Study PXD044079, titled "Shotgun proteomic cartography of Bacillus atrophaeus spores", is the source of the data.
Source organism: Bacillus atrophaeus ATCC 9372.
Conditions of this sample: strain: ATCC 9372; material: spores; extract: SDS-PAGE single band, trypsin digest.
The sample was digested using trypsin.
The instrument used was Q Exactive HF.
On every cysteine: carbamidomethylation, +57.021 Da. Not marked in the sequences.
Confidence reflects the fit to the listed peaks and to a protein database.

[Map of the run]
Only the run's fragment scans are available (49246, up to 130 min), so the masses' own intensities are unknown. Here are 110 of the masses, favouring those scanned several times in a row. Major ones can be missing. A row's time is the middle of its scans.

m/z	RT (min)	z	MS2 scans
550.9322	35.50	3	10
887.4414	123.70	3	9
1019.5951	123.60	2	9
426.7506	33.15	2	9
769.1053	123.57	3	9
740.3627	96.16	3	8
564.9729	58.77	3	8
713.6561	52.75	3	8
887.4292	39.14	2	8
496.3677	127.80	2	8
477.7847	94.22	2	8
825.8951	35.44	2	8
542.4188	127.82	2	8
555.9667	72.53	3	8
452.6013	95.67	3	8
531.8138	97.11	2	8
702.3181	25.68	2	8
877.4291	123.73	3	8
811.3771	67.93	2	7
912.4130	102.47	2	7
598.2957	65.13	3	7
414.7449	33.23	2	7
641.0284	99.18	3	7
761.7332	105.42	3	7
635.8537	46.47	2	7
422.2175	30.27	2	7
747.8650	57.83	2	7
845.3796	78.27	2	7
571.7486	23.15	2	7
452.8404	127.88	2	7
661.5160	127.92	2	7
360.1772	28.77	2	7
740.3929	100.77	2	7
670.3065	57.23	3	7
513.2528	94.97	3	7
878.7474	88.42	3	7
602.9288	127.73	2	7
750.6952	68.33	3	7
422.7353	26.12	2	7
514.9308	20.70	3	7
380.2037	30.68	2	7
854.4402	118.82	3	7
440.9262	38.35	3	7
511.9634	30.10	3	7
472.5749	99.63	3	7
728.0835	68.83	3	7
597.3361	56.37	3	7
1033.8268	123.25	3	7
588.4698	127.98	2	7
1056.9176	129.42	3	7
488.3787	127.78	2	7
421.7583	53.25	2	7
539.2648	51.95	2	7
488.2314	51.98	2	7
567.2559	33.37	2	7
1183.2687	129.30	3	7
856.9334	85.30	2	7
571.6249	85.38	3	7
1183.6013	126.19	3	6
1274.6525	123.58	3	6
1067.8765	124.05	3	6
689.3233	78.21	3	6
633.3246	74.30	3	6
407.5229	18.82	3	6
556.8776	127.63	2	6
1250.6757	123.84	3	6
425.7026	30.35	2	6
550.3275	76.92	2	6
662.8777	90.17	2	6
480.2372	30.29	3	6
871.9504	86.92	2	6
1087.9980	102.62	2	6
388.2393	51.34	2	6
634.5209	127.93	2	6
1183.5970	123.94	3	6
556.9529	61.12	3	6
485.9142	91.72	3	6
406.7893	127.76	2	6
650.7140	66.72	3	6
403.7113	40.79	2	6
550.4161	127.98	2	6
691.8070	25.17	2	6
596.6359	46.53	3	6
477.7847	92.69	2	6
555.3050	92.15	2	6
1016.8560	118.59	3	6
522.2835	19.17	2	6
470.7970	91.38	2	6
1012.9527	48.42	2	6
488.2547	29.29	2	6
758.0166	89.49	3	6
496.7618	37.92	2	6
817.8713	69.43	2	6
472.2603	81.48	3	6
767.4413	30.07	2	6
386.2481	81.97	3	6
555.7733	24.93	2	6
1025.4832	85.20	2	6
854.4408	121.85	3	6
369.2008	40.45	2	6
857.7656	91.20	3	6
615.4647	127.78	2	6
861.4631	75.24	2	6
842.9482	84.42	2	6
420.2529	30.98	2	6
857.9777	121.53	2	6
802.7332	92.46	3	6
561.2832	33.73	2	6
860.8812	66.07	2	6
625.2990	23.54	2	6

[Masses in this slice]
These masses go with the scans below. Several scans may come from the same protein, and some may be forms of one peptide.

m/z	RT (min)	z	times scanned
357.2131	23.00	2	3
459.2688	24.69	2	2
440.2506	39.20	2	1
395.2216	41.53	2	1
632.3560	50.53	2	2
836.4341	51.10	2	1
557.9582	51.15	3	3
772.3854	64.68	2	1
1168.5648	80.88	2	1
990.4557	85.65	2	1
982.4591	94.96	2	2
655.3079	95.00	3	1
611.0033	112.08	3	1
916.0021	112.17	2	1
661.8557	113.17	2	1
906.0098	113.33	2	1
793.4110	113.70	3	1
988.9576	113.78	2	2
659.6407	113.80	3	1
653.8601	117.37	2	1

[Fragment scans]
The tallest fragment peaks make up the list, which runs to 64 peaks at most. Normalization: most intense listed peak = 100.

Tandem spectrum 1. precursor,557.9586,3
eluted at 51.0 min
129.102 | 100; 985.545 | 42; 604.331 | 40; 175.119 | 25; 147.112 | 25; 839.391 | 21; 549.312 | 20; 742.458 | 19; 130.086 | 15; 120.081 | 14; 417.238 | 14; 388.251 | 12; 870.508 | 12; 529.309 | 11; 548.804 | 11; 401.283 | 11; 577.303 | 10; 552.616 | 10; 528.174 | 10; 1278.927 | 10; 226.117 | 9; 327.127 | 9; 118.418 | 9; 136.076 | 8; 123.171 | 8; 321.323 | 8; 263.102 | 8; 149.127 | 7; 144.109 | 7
Sequence: KGYEVFDTKTDGAIK (90%)
Source protein: Probable NAD alcohol dehydrogenase (BATR1942_01965, A0ABN3Z5W8)
Marked peaks: 120.081: imm. F; 129.102: y_1-18; 130.086: y_1-17; 136.076: imm. Y; 147.112: y_1; 388.251: y_4; 417.238: y_8(2+); 577.303: b_5; 604.331: y_6; 839.391: b_7

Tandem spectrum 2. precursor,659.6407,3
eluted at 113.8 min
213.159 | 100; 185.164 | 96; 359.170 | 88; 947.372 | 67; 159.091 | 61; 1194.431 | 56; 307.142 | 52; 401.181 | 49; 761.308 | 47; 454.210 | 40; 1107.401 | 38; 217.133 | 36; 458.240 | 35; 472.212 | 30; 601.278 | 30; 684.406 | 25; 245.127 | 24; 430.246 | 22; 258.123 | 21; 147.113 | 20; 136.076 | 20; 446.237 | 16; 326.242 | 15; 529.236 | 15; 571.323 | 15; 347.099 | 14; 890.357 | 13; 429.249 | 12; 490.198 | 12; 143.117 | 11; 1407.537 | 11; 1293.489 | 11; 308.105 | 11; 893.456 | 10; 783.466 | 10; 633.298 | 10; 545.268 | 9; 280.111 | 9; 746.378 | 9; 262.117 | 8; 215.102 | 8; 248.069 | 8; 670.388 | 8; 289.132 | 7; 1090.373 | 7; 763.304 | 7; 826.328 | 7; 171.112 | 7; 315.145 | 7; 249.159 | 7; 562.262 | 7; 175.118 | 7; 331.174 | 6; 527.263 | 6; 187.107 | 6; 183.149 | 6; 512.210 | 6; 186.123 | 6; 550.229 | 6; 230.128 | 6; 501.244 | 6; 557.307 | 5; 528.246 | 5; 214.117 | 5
Sequence: VIIPFNVSCGECFFCK (99%)
Source protein: Probable NAD alcohol dehydrogenase (BATR1942_01965, A0ABN3Z5W8)
Marked peaks: 147.113: y_1; 185.164: a_2; 186.123: int. NV-28; 187.107: int. VS; 213.159: b_2; 214.117: int. NV; 217.133: int. PF-28; 245.127: int. PF; 248.069: int. SC; 262.117: int. FN; 280.111: int. CF-28; 289.132: y_2-18; 307.142: y_2; 308.105: int. CF; 326.242: b_3; 347.099: int. CGE; 359.170: int. PFN; 454.210: y_3; 458.240: int. PFNV; 545.268: int. PFNVS; 601.278: y_4; 684.406: b_6; 761.308: y_5; 783.466: b_7; 826.328: y_13(2+); 890.357: y_6; 947.372: y_7; 1090.373: y_8-17; 1107.401: y_8; 1194.431: y_9; 1293.489: y_10; 1407.537: y_11

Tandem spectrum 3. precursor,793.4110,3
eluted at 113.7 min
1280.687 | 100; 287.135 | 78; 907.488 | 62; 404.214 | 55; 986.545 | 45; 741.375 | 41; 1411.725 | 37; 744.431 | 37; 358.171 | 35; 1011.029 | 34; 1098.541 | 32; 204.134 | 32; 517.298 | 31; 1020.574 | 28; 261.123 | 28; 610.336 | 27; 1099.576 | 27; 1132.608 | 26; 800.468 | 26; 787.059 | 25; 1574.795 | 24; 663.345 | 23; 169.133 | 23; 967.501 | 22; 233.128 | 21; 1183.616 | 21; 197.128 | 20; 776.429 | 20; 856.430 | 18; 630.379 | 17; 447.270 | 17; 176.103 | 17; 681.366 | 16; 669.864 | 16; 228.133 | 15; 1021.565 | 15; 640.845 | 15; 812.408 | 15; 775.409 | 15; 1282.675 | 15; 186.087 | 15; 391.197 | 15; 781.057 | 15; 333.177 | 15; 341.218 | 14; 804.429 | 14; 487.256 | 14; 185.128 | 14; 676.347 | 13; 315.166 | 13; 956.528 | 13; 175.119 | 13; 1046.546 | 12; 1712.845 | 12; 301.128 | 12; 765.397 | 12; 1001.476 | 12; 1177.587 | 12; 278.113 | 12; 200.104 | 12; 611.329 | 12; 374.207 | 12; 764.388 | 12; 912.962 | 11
Sequence: TGQAPVIHYMPYLYNLIAEGK (99%)
Source protein: Probable NAD alcohol dehydrogenase (BATR1942_01965, A0ABN3Z5W8)
Marked peaks: 169.133: int. PV-28; 185.128: int. IA; 186.087: int. GQ; 197.128: int. PV; 200.104: int. QA; 204.134: y_2; 228.133: int. NL; 233.128: int. PY-28; 261.123: int. PY; 278.113: int. YN; 287.135: b_3; 301.128: int. HY; 315.166: y_3-18; 333.177: y_3; 341.218: int. NLI; 358.171: b_4; 374.207: int. PYL; 391.197: int. LYN; 404.214: y_4; 447.270: int. PVIH; 517.298: y_5; 610.336: int. PVIHY; 630.379: y_6; 640.845: y_11(2+); 741.375: int. PVIHYM; 744.431: y_7; 804.429: b_8; 856.430: y_14(2+); 907.488: y_8; 912.962: y_15(2+); 967.501: b_9; 1011.029: y_17(2+); 1020.574: y_9; 1046.546: y_18(2+); 1098.541: b_10; 1177.587: b_11-18; 1183.616: y_10; 1280.687: y_11; 1411.725: y_12; 1574.795: y_13

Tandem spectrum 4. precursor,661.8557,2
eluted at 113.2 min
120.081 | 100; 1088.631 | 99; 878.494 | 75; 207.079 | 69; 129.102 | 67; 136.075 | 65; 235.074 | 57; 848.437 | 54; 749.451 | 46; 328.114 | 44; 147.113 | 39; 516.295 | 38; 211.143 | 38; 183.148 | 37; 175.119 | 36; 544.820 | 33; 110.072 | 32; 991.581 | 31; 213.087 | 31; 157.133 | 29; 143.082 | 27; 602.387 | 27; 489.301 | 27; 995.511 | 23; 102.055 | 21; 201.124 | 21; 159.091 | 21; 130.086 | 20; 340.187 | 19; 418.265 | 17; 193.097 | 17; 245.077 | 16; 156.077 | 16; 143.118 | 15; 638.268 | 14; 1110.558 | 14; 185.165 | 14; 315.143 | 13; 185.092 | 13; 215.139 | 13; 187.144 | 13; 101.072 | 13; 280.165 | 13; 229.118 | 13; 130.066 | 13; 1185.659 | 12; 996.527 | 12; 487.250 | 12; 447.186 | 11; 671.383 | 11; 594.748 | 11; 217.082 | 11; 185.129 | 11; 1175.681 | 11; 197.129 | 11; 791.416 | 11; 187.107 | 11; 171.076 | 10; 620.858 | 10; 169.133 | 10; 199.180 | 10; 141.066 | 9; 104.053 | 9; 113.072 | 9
Sequence: M(+15.99)SPLEFLATGLK (99%)
Source protein: Probable NAD alcohol dehydrogenase (BATR1942_01965, A0ABN3Z5W8)
Marked peaks: 102.055: imm. E; 104.053: imm. M; 120.081: imm. F; 129.102: y_1-18; 130.086: y_1-17; 147.113: y_1; 171.076: b_2-64; 207.079: a_2; 235.074: b_2; 340.187: int. PLE; 418.265: y_4; 489.301: y_5; 544.820: y_10(2+); 602.387: y_6; 749.451: y_7; 878.494: y_8; 991.581: y_9; 1088.631: y_10

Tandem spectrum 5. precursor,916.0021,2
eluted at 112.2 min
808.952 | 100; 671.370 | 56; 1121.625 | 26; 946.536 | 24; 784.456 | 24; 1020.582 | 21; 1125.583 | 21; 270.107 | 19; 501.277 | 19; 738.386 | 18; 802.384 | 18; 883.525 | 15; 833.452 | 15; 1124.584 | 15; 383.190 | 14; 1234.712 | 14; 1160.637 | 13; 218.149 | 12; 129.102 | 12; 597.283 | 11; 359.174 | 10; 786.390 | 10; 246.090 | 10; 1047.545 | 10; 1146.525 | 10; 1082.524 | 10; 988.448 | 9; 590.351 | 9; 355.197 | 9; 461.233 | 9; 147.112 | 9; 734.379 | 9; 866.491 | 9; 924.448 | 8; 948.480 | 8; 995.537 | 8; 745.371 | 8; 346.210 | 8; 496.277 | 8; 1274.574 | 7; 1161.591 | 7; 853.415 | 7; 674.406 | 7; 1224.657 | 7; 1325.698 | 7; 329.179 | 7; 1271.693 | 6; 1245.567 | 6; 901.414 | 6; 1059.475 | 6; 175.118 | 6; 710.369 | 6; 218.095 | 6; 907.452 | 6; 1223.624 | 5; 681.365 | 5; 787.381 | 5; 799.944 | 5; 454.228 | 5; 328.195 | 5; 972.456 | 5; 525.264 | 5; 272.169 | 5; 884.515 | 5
Sequence: VDPGDIITHVLPLDQAK (99%)
Source protein: Probable NAD alcohol dehydrogenase (BATR1942_01965, A0ABN3Z5W8)
Marked peaks: 129.102: y_1-18; 147.112: y_1; 218.149: y_2; 270.107: int. DPG; 328.195: y_3-18; 329.179: y_3-17; 346.210: y_3; 383.190: int. PGDI; 454.228: int. PLDQ; 461.233: y_4; 496.277: int. PGDII; 525.264: int. PLDQA; 597.283: b_6; 671.370: y_6; 674.406: y_12(2+); 710.369: b_7; 784.456: y_7; 799.944: y_15-18(2+); 808.952: y_15(2+); 866.491: y_8-17; 883.525: y_8; 948.480: b_9; 1020.582: y_9; 1047.545: b_10; 1121.625: y_10; 1160.637: b_11; 1234.712: y_11

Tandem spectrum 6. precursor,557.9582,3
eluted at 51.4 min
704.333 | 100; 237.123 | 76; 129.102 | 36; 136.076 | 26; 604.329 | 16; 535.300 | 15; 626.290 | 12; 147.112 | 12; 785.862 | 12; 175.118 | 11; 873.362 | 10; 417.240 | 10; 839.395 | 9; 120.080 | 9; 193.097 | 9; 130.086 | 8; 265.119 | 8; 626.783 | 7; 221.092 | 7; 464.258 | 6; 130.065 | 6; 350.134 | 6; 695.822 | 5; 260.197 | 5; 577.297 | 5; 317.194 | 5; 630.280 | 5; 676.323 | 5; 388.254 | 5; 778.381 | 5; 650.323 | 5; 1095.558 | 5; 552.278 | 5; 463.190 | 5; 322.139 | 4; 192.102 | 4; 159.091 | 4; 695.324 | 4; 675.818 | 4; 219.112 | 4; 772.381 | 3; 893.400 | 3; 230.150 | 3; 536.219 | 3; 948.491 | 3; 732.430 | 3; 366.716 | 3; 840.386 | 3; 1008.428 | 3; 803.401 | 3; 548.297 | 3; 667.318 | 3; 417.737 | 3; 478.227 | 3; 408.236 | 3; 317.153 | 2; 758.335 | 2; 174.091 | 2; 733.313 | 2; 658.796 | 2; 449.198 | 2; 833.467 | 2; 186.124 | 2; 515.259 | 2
The same precursor as scan 1 and at about the same time. Shared peaks include scan 1's b_5, b_7, y_1, y_4, y_6 and y_8(2+).
Sequence: KGYEVFDTKTDGAIK (99%)
Source protein: Probable NAD alcohol dehydrogenase (BATR1942_01965, A0ABN3Z5W8)
Marked peaks: 120.080: imm. F; 129.102: y_1-18; 130.086: y_1-17; 136.076: imm. Y; 147.112: y_1; 186.124: b_2; 260.197: y_2; 350.134: int. GYE; 366.716: y_7(2+); 388.254: y_4; 408.236: y_8-18(2+); 417.240: y_8(2+); 478.227: b_4; 515.259: y_14(3+); 548.297: y_10(2+); 552.278: p-17(3+); 577.297: b_5; 604.329: y_6; 732.430: y_7; 772.381: y_14(2+); 833.467: y_8; 839.395: b_7; 948.491: y_9; 1095.558: y_10
Likely interfering peptide: TYGVSRDDQDAFAAR [z=3] - 175.118: y_1; 265.119: b_2; 317.194: y_3; 322.139: b_3; 464.258: y_4; 535.300: y_5; 650.323: y_6; 778.381: y_7

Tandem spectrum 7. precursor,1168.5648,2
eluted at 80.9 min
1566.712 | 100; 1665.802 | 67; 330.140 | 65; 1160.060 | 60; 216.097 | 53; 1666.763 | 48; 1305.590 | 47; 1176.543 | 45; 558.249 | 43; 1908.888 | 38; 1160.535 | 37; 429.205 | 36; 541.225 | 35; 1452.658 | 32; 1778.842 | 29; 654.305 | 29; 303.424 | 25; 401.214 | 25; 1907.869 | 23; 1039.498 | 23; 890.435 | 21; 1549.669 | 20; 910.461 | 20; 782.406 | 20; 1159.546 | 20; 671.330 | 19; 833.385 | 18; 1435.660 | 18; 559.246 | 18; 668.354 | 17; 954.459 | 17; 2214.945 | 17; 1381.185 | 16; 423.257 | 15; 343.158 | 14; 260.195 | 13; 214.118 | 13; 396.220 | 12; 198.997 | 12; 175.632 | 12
Sequence: TNNVEIVNFEHEQNTGSYLK (99%)
Source protein: Probable NAD alcohol dehydrogenase (BATR1942_01965, A0ABN3Z5W8)
Marked peaks: 214.118: int. NV; 216.097: b_2; 260.195: y_2; 330.140: b_3; 343.158: int. NVE; 401.214: a_4; 423.257: y_3; 429.205: b_4; 541.225: b_5-17; 558.249: b_5; 654.305: b_6-17; 668.354: y_6; 671.330: b_6; 782.406: y_7; 833.385: y_14(2+); 910.461: y_8; 954.459: y_16(2+); 1039.498: y_9; 1159.546: p-18(2+); 1160.060: p-17(2+); 1160.535: b_10; 1176.543: y_10; 1305.590: y_11; 1435.660: y_12-17; 1452.658: y_12; 1549.669: y_13-17; 1566.712: y_13; 1665.802: y_14; 1778.842: y_15; 1907.869: y_16; 1908.888: y_16 13C

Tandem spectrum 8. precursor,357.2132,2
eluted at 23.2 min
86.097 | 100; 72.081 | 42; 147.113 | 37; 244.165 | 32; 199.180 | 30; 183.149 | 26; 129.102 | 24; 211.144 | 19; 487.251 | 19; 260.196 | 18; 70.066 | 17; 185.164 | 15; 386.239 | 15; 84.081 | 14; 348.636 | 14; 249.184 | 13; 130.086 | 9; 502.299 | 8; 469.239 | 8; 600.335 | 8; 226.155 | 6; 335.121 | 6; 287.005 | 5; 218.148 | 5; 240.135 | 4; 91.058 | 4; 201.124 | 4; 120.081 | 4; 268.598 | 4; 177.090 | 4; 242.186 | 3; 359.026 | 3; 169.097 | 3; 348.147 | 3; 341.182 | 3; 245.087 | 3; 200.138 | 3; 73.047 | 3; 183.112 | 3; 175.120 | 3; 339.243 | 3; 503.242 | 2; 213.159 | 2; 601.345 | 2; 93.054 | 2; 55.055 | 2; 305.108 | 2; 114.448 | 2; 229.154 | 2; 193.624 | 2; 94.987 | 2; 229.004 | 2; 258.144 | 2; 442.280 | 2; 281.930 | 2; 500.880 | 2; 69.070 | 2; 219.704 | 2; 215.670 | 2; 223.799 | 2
Sequence: LVEAGPK (35%)
Source protein: YjlD (BATR1942_03810, A0ABM5LV40), if the peptide is right
Marked peaks: 70.066: imm. P; 72.081: imm. V; 84.081: imm. K-17; 86.097: imm. L/I; 129.102: y_1-18; 130.086: y_1-17; 147.113: y_1; 185.164: a_2; 213.159: b_2; 226.155: y_2-18; 244.165: y_2; 600.335: y_6

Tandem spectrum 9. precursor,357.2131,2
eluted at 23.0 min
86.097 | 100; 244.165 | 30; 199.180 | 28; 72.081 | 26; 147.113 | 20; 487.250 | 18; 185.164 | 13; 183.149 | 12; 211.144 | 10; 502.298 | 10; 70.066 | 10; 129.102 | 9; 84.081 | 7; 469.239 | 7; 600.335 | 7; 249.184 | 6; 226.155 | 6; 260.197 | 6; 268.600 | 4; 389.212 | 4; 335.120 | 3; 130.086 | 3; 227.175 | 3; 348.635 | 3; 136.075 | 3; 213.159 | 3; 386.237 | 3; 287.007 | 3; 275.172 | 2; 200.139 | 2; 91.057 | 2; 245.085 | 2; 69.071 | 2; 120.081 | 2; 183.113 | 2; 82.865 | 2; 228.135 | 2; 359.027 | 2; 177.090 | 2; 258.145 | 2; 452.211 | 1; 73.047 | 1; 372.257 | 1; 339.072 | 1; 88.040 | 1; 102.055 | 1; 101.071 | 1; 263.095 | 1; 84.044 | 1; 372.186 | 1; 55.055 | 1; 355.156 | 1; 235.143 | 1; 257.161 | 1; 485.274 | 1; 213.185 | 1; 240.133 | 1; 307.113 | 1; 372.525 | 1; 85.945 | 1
Sequence: LVEAGPK (45%)
Source protein: YjlD (BATR1942_03810, A0ABM5LV40), if the peptide is right
Marked peaks: 70.066: imm. P; 72.081: imm. V; 84.044: imm. E-18; 84.081: imm. K-17; 86.097: imm. L/I; 102.055: imm. E; 129.102: y_1-18; 130.086: y_1-17; 147.113: y_1; 185.164: a_2; 213.159: b_2; 226.155: y_2-18; 244.165: y_2; 600.335: y_6

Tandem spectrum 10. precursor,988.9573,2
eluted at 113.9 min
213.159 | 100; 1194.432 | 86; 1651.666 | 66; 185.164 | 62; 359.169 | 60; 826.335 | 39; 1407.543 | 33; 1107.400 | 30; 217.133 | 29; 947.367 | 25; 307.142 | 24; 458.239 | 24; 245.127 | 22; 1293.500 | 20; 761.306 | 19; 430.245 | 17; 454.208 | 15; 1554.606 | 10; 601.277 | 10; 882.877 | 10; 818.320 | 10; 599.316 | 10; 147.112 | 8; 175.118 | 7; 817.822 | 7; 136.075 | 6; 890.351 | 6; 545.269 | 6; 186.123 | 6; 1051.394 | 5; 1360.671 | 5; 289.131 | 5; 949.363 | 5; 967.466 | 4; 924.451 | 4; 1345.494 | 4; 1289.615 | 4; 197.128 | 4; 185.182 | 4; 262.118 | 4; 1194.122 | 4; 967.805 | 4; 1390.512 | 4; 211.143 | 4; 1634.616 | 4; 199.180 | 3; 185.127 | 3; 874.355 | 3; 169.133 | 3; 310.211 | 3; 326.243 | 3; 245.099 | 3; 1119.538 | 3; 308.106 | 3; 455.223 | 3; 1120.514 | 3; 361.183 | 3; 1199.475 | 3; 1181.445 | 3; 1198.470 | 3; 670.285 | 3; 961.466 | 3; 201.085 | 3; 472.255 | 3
Same neutral mass as scan 2, in a different charge state and at about the same time. Recurring here: that scan's y_5, y_6, y_7, y_8, y_9, y_10, y_11 and y_13(2+).
Sequence: VIIPFNVSCGECFFCK (99%)
Source protein: Probable NAD alcohol dehydrogenase (BATR1942_01965, A0ABN3Z5W8)
Marked peaks: 147.112: y_1; 185.164: a_2; 211.143: int. IP; 213.159: b_2; 217.133: int. PF-28; 245.127: int. PF; 262.118: int. FN; 289.131: y_2-18; 307.142: y_2; 308.106: int. CF; 326.243: b_3; 359.169: int. PFN; 361.183: int. FNV; 454.208: y_3; 458.239: int. PFNV; 472.255: int. IPFN; 545.269: int. PFNVS; 601.277: y_4; 761.306: y_5; 817.822: y_13-17(2+); 818.320: y_13-17(2+) 13C; 826.335: y_13(2+); 874.355: y_14-17(2+); 882.877: y_14(2+); 890.351: y_6; 947.367: y_7; 1107.400: y_8; 1194.432: y_9; 1293.500: y_10; 1390.512: y_11-17; 1407.543: y_11; 1554.606: y_12; 1651.666: y_13

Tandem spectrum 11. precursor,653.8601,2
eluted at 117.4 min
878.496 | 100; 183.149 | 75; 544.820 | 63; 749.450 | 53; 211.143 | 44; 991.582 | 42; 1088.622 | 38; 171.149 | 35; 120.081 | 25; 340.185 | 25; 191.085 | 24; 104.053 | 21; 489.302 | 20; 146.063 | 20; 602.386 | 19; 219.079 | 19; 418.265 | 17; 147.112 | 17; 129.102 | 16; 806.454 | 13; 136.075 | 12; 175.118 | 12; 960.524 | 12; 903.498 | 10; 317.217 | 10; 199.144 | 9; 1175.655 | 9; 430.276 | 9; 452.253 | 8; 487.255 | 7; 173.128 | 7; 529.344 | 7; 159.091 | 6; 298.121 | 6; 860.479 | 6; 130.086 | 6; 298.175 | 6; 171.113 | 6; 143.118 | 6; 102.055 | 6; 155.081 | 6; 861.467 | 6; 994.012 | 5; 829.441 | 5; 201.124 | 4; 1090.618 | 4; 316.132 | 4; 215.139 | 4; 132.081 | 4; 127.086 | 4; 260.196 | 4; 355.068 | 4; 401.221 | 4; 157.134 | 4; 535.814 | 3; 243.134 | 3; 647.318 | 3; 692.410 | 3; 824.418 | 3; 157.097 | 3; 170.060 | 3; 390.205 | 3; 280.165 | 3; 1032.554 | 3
Relative to scan 4, the neutral mass is about 15.99 Da lighter. The peaks in common include scan 4's y_4, y_5, y_6, y_7, y_8, y_9, y_10 and y_10(2+). Moved by the same mass: that scan's b_2 to 219.079.
Sequence: MSPLEFLATGLK (99%)
Source protein: Probable NAD alcohol dehydrogenase (BATR1942_01965, A0ABN3Z5W8)
Marked peaks: 102.055: imm. E; 104.053: imm. M; 120.081: imm. F; 129.102: y_1-18; 130.086: y_1-17; 143.118: int. GL-28; 147.112: y_1; 171.113: int. GL; 183.149: int. PL-28; 191.085: a_2; 211.143: int. PL; 215.139: int. LE-28; 219.079: b_2; 243.134: int. LE; 260.196: y_2; 280.165: int. SPL-18; 298.121: b_3-18; 298.175: int. SPL; 316.132: b_3; 317.217: y_3; 340.185: int. PLE; 418.265: y_4; 487.255: int. PLEF; 489.302: y_5; 535.814: y_10-18(2+); 544.820: y_10(2+); 602.386: y_6; 749.450: y_7; 860.479: y_8-18; 861.467: y_8-17; 878.496: y_8; 991.582: y_9; 1088.622: y_10; 1175.655: y_11

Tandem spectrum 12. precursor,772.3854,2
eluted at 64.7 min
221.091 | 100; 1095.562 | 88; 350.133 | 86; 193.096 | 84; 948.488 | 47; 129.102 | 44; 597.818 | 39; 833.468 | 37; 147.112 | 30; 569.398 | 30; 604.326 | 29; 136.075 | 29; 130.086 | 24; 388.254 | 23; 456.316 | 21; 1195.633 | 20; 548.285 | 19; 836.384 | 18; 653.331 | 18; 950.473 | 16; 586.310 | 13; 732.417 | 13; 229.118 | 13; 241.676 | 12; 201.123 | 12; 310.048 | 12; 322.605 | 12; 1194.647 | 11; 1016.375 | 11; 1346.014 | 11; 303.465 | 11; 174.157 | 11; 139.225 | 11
Relative to scan 6, the neutral mass is about 128.10 Da lighter. Shared peaks include that scan's y_1, y_4, y_6, y_7, y_8, y_9, y_10 and y_10(2+). Moved by the same mass: scan 6's b_4 to 350.133 (b_3 here).
Sequence: GYEVFDTKTDGAIK (99%)
Source protein: Probable NAD alcohol dehydrogenase (BATR1942_01965, A0ABN3Z5W8)
Marked peaks: 129.102: y_1-18; 130.086: y_1-17; 136.075: imm. Y; 147.112: y_1; 193.096: a_2; 201.123: int. EV-28; 221.091: b_2; 229.118: int. EV; 350.133: b_3; 388.254: y_4; 548.285: y_10(2+); 586.310: y_6-18; 597.818: y_11(2+); 604.326: y_6; 653.331: y_12-18(2+); 732.417: y_7; 833.468: y_8; 948.488: y_9; 1095.562: y_10

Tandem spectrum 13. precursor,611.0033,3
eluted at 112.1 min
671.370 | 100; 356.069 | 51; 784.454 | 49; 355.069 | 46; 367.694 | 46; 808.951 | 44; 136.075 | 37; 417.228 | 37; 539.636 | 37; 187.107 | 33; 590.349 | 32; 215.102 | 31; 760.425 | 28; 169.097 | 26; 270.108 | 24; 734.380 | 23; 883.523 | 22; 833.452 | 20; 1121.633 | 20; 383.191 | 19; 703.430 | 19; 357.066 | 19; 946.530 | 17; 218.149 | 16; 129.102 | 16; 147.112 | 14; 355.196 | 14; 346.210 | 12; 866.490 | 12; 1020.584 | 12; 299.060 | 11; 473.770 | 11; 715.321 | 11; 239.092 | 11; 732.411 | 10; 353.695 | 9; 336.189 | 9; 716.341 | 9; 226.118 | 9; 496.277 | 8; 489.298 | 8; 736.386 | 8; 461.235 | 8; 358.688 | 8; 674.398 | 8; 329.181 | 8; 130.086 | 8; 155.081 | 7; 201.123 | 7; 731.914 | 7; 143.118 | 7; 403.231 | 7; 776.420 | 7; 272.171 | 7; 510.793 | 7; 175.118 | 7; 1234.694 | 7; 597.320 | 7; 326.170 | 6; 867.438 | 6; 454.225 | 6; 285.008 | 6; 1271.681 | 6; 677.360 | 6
Same neutral mass as scan 5, in a different charge state and at about the same time. The peaks in common include scan 5's y_4, y_6, y_7, y_8, y_9, y_10, y_12(2+) and y_15(2+).
Sequence: VDPGDIITHVLPLDQAK (99%)
Source protein: Probable NAD alcohol dehydrogenase (BATR1942_01965, A0ABN3Z5W8)
Marked peaks: 129.102: y_1-18; 130.086: y_1-17; 147.112: y_1; 155.081: int. PG; 187.107: a_2; 201.123: y_2-17; 215.102: b_2; 218.149: y_2; 270.108: int. DPG; 326.170: int. PLD; 329.181: y_3-17; 336.189: y_6(2+); 346.210: y_3; 383.191: int. PGDI; 454.225: int. PLDQ; 461.235: y_4; 496.277: int. PGDII; 510.793: y_9(2+); 539.636: y_15(3+); 597.320: int. PGDIIT; 671.370: y_6; 674.398: y_12(2+); 731.914: y_13(2+); 732.411: y_13(2+) 13C; 760.425: y_14(2+); 784.454: y_7; 808.951: y_15(2+); 866.490: y_8-17; 883.523: y_8; 1020.584: y_9; 1121.633: y_10

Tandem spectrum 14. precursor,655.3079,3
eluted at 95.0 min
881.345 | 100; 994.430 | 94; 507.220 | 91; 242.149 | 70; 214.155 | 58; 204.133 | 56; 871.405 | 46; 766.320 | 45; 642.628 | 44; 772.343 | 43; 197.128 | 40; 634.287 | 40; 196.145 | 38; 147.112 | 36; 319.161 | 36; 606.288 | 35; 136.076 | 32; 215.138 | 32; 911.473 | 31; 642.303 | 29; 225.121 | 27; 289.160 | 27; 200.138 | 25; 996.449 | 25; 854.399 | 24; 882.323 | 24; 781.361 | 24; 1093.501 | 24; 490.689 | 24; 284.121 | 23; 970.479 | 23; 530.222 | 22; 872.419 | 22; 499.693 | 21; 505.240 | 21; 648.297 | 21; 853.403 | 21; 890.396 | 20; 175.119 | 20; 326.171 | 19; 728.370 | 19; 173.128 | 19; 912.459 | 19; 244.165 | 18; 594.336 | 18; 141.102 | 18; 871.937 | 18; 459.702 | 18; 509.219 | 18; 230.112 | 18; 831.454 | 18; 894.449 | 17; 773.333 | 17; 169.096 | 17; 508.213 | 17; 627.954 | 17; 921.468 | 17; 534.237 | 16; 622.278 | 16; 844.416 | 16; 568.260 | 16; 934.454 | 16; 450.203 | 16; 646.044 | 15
Sequence: EITQGGADVVIDCVGMDGK (99%)
Source protein: Probable NAD alcohol dehydrogenase (BATR1942_01965, A0ABN3Z5W8)
Marked peaks: 147.112: y_1; 204.133: y_2; 215.138: a_2; 225.121: b_2-18; 230.112: int. TQ; 319.161: y_3; 326.171: b_3-18; 450.203: y_4; 507.220: y_5; 606.288: y_6; 766.320: y_7; 772.343: b_8; 853.403: b_9-18; 871.405: b_9; 881.345: y_8; 970.479: b_10; 994.430: y_9; 1093.501: y_10

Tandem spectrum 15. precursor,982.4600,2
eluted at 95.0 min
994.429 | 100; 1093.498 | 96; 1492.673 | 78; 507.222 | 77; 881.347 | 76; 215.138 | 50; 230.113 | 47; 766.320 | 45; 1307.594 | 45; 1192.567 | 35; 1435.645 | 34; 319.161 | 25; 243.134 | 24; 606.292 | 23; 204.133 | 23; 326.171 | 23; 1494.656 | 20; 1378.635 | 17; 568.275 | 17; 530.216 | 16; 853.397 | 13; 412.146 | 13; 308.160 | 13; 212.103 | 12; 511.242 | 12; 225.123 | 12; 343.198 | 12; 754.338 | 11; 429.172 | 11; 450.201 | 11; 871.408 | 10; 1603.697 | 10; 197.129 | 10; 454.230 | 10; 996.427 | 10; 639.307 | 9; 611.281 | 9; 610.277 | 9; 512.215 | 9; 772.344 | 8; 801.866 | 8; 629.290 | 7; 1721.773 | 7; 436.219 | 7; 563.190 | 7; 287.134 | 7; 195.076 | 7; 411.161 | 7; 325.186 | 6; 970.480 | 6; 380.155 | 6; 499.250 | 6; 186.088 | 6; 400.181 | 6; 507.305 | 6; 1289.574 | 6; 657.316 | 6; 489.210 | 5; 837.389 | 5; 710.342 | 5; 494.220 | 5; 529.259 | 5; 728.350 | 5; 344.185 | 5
The same neutral mass as scan 14, at another charge and at about the same time. Shared peaks include scan 14's y_3, y_4, y_5, y_6, y_7, y_8, y_9 and y_10.
Sequence: EITQGGADVVIDCVGMDGK (99%)
Source protein: Probable NAD alcohol dehydrogenase (BATR1942_01965, A0ABN3Z5W8)
Marked peaks: 186.088: int. QG; 204.133: y_2; 212.103: int. TQ-18; 215.138: a_2; 225.123: b_2-18; 230.113: int. TQ; 243.134: b_2; 287.134: int. TQG; 319.161: y_3; 325.186: int. ITQ-18; 326.171: b_3-18; 343.198: int. ITQ; 344.185: b_3; 450.201: y_4; 454.230: b_4-18; 489.210: y_5-18; 507.222: y_5; 529.259: b_5; 568.275: b_6-18; 606.292: y_6; 639.307: b_7-18; 657.316: b_7; 754.338: b_8-18; 766.320: y_7; 772.344: b_8; 801.866: y_16-18(2+); 853.397: b_9-18; 871.408: b_9; 881.347: y_8; 970.480: b_10; 994.429: y_9; 1093.498: y_10; 1192.567: y_11; 1289.574: y_12-18; 1307.594: y_12; 1378.635: y_13; 1435.645: y_14; 1492.673: y_15; 1603.697: y_16-17; 1721.773: y_17

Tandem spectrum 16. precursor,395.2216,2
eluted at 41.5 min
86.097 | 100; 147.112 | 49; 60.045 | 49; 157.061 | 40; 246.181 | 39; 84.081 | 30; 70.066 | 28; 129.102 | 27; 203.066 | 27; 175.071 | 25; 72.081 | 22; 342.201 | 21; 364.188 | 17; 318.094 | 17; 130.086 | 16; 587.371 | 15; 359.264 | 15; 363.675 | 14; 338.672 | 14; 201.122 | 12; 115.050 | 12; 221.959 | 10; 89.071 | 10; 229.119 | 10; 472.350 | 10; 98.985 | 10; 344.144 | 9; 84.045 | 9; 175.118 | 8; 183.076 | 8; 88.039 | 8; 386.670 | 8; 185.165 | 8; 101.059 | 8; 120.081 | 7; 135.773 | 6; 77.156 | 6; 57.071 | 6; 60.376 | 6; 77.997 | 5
Sequence: SDDIIVK (98%)
Source protein: Probable NAD alcohol dehydrogenase (BATR1942_01965, A0ABN3Z5W8)
Marked peaks: 60.045: a_1; 72.081: imm. V; 84.081: imm. K-17; 86.097: imm. L/I; 88.039: imm. D; 129.102: y_1-18; 130.086: y_1-17; 147.112: y_1; 175.071: a_2; 201.122: int. DI-28; 203.066: b_2; 229.119: int. DI; 246.181: y_2; 318.094: b_3; 342.201: int. DII; 344.144: int. DDI; 359.264: y_3; 472.350: y_4; 587.371: y_5

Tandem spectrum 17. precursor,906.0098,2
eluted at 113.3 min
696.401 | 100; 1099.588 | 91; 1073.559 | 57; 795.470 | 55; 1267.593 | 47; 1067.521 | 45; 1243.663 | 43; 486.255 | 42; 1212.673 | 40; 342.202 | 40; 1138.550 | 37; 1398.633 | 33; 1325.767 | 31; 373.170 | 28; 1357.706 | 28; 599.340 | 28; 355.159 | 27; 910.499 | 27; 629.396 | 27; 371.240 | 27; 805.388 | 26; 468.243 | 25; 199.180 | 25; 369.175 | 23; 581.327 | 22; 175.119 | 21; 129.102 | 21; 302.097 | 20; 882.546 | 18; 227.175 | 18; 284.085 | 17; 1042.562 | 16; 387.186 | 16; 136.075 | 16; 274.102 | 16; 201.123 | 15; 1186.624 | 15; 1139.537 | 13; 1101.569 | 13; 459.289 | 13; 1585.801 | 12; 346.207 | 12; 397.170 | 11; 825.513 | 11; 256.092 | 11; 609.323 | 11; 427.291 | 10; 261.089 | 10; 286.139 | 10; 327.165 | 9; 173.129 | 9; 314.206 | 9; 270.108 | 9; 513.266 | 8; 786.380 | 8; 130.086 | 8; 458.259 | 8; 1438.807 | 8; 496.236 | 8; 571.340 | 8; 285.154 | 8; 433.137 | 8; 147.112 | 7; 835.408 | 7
Sequence: GDTVIILGCGPVGLLAQK (99%)
Source protein: Probable NAD alcohol dehydrogenase (BATR1942_01965, A0ABN3Z5W8)
Marked peaks: 129.102: y_1-18; 130.086: y_1-17; 147.112: y_1; 256.092: b_3-18; 274.102: b_3; 314.206: int. TVI; 346.207: y_3; 355.159: b_4-18; 373.170: b_4; 427.291: int. TVII; 458.259: a_5; 459.289: y_4; 468.243: b_5-18; 486.255: b_5; 571.340: a_6; 581.327: b_6-18; 599.340: b_6; 629.396: y_6; 825.513: y_8; 882.546: y_9; 1042.562: y_10; 1099.588: y_11; 1212.673: y_12; 1325.767: y_13

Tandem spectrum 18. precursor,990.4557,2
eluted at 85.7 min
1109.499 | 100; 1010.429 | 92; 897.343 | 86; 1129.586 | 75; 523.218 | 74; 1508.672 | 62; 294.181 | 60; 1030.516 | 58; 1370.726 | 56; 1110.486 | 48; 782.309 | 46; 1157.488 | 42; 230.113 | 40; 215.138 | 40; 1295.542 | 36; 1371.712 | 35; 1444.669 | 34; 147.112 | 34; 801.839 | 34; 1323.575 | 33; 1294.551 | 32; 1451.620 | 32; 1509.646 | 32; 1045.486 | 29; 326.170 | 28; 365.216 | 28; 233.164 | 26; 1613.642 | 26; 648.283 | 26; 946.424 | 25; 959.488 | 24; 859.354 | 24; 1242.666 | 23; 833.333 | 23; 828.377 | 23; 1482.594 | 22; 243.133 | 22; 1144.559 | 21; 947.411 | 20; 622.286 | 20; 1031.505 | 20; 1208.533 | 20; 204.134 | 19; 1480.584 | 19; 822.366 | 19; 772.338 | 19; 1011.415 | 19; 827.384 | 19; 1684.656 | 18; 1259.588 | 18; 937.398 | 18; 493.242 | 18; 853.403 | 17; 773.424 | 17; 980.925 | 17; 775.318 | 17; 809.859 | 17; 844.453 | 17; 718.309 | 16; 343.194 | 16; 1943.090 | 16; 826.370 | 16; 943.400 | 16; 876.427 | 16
Compared with scan 15, this peptide measures about 15.99 Da heavier. Recurring here: scan 15's b_2, b_8 and y_2. Moved by the same mass: scan 15's y_5 to 523.218, y_6 to 622.286, y_7 to 782.309, y_8 to 897.343, y_9 to 1010.429.
Sequence: EITQGGADVVIDCVGM(+15.99)DGK (99%)
Source protein: Probable NAD alcohol dehydrogenase (BATR1942_01965, A0ABN3Z5W8)
Marked peaks: 147.112: y_1; 204.134: y_2; 215.138: a_2; 243.133: b_2; 326.170: b_3-18; 523.218: y_5; 622.286: y_6; 772.338: b_8; 782.309: y_7; 809.859: y_16-18(2+); 853.403: b_9-18; 897.343: y_8; 946.424: y_9-64; 1010.429: y_9; 1109.499: y_10; 1144.559: y_11-64; 1259.588: y_12-64; 1323.575: y_12; 1444.669: y_15-64; 1508.672: y_15

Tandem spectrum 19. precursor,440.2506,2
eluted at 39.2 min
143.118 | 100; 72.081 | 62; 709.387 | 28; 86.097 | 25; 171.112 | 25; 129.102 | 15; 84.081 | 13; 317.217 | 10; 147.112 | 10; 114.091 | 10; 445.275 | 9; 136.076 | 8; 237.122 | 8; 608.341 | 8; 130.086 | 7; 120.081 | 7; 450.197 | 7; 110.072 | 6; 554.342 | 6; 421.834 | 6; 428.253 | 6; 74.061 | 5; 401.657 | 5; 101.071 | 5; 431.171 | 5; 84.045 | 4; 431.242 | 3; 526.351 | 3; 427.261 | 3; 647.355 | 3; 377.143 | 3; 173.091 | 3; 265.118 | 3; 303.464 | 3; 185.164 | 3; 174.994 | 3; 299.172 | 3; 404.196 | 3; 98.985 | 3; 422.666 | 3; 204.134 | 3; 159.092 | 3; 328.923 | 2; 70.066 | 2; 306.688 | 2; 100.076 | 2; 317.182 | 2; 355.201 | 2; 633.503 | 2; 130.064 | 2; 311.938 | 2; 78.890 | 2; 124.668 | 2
Sequence: AVTYQGIK (98%)
Source protein: Probable NAD alcohol dehydrogenase (BATR1942_01965, A0ABN3Z5W8)
Marked peaks: 72.081: imm. V; 74.061: imm. T; 84.045: imm. Q-17; 84.081: imm. K-17; 86.097: imm. L/I; 101.071: imm. Q; 129.102: y_1-18; 130.086: y_1-17; 136.076: imm. Y; 143.118: a_2; 147.112: y_1; 171.112: b_2; 237.122: int. TY-28; 265.118: int. TY; 299.172: int. QGI; 317.217: y_3; 428.253: y_4-17; 431.242: p-18(2+); 445.275: y_4; 450.197: int. TYQG; 608.341: y_5; 709.387: y_6

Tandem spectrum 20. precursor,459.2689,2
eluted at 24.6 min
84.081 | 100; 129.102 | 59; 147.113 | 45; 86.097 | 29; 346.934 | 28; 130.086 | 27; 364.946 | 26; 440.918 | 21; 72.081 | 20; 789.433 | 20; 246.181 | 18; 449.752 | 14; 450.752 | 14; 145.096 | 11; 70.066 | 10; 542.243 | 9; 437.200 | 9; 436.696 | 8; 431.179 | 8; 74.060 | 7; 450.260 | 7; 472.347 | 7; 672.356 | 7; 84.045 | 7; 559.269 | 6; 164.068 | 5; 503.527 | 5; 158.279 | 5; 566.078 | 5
Relative to scan 16, the neutral mass is about 128.09 Da heavier. Recurring here: that scan's y_1, y_2 and y_4.
Sequence: KSDDIIVK (98%)
Source protein: Probable NAD alcohol dehydrogenase (BATR1942_01965, A0ABN3Z5W8)
Marked peaks: 72.081: imm. V; 84.081: imm. K-17; 86.097: imm. L/I; 129.102: y_1-18; 130.086: y_1-17; 147.113: y_1; 246.181: y_2; 431.179: int. SDDI; 450.260: p-18(2+); 450.752: p-17(2+); 472.347: y_4; 542.243: b_5-17; 559.269: b_5; 672.356: b_6; 789.433: y_7

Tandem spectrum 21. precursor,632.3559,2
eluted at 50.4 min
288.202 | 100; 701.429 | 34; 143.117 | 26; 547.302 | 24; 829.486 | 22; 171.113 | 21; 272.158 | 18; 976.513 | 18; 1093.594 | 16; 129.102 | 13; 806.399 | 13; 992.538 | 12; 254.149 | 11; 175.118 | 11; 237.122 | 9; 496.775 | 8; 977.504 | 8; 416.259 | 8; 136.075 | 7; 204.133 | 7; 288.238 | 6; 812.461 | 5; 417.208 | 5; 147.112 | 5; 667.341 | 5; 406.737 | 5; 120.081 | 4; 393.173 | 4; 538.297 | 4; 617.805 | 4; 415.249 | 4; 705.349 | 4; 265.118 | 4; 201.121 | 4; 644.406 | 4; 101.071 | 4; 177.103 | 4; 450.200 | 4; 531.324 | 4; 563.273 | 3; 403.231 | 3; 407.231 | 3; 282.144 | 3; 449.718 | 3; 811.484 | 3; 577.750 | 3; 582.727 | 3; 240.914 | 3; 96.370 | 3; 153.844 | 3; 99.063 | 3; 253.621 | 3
Compared with scan 19, this peptide measures about 384.21 Da heavier. Shared peaks include that scan's b_2. Shifted by that mass: that scan's y_1 to 531.324 (y_4 here), y_3 to 701.429 (y_6 here), y_4 to 829.486 (y_7 here), y_5 to 992.538 (y_8 here), y_6 to 1093.594 (y_9 here).
Sequence: AVTYQGIKDIR (99%)
Source protein: Probable NAD alcohol dehydrogenase (BATR1942_01965, A0ABN3Z5W8)
Marked peaks: 101.071: imm. Q; 136.075: imm. Y; 143.117: a_2; 171.113: b_2; 175.118: y_1; 201.121: int. VT; 237.122: int. TY-28; 254.149: b_3-18; 265.118: int. TY; 272.158: b_3; 288.202: y_2; 393.173: int. TYQ; 403.231: y_3; 406.737: y_7-17(2+); 415.249: y_7(2+); 417.208: b_4-18; 450.200: int. TYQG; 496.775: y_8(2+); 531.324: y_4; 538.297: y_9-18(2+); 547.302: y_9(2+); 563.273: b_5; 644.406: y_5; 701.429: y_6; 811.484: y_7-18; 812.461: y_7-17; 829.486: y_7; 976.513: b_9; 992.538: y_8; 1093.594: y_9

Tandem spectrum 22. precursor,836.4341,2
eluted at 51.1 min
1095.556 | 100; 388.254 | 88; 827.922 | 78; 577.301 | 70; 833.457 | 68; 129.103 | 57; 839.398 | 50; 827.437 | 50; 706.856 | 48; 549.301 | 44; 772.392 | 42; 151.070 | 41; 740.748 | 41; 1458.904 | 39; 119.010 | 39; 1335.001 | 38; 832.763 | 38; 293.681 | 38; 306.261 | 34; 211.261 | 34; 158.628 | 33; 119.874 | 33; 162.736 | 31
The same neutral mass as scan 1, in a different charge state and at about the same time. Shared peaks include scan 1's b_5, b_7 and y_4.
Sequence: KGYEVFDTKTDGAIK (90%)
Source protein: Probable NAD alcohol dehydrogenase (BATR1942_01965, A0ABN3Z5W8)
Marked peaks: 129.103: y_1-18; 388.254: y_4; 549.301: a_5; 577.301: b_5; 772.392: y_14(2+); 827.437: p-18(2+); 827.922: p-17(2+); 833.457: y_8; 839.398: b_7; 1095.556: y_10

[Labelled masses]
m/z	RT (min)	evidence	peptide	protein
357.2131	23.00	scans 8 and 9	LVEAGPK (only a guess)	YjlD (A0ABM5LV40), if the peptide is right
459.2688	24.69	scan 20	KSDDIIVK	Probable NAD alcohol dehydrogenase (A0ABN3Z5W8)
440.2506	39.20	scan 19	AVTYQGIK	Probable NAD alcohol dehydrogenase (A0ABN3Z5W8)
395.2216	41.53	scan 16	SDDIIVK	Probable NAD alcohol dehydrogenase (A0ABN3Z5W8)
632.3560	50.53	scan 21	AVTYQGIKDIR	Probable NAD alcohol dehydrogenase (A0ABN3Z5W8)
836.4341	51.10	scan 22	KGYEVFDTKTDGAIK	Probable NAD alcohol dehydrogenase (A0ABN3Z5W8)
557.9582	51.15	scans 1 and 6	KGYEVFDTKTDGAIK	Probable NAD alcohol dehydrogenase (A0ABN3Z5W8)
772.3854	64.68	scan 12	GYEVFDTKTDGAIK	Probable NAD alcohol dehydrogenase (A0ABN3Z5W8)
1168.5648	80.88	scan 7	TNNVEIVNFEHEQNTGSYLK	Probable NAD alcohol dehydrogenase (A0ABN3Z5W8)
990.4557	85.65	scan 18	EITQGGADVVIDCVGM(+15.99)DGK	Probable NAD alcohol dehydrogenase (A0ABN3Z5W8)
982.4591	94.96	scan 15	EITQGGADVVIDCVGMDGK	Probable NAD alcohol dehydrogenase (A0ABN3Z5W8)
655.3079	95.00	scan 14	EITQGGADVVIDCVGMDGK	Probable NAD alcohol dehydrogenase (A0ABN3Z5W8)
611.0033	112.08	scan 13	VDPGDIITHVLPLDQAK	Probable NAD alcohol dehydrogenase (A0ABN3Z5W8)
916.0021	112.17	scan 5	VDPGDIITHVLPLDQAK	Probable NAD alcohol dehydrogenase (A0ABN3Z5W8)
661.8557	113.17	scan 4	M(+15.99)SPLEFLATGLK	Probable NAD alcohol dehydrogenase (A0ABN3Z5W8)
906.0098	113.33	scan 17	GDTVIILGCGPVGLLAQK	Probable NAD alcohol dehydrogenase (A0ABN3Z5W8)
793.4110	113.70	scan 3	TGQAPVIHYMPYLYNLIAEGK	Probable NAD alcohol dehydrogenase (A0ABN3Z5W8)
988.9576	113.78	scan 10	VIIPFNVSCGECFFCK	Probable NAD alcohol dehydrogenase (A0ABN3Z5W8)
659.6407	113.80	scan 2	VIIPFNVSCGECFFCK	Probable NAD alcohol dehydrogenase (A0ABN3Z5W8)
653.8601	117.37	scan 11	MSPLEFLATGLK	Probable NAD alcohol dehydrogenase (A0ABN3Z5W8)

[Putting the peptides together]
- Scans 1, 2, 3, 4, 5, 6, 7, 10, 11, 12, 13, 14, 15, 16, 17, 18, 19, 20, 21 and 22: 13 peptides of Probable NAD alcohol dehydrogenase (BATR1942_01965, A0ABN3Z5W8). These scans cover residues 3-13, 24-31, 82-97, 179-196, 222-272 and 321-373 of its 378 residues.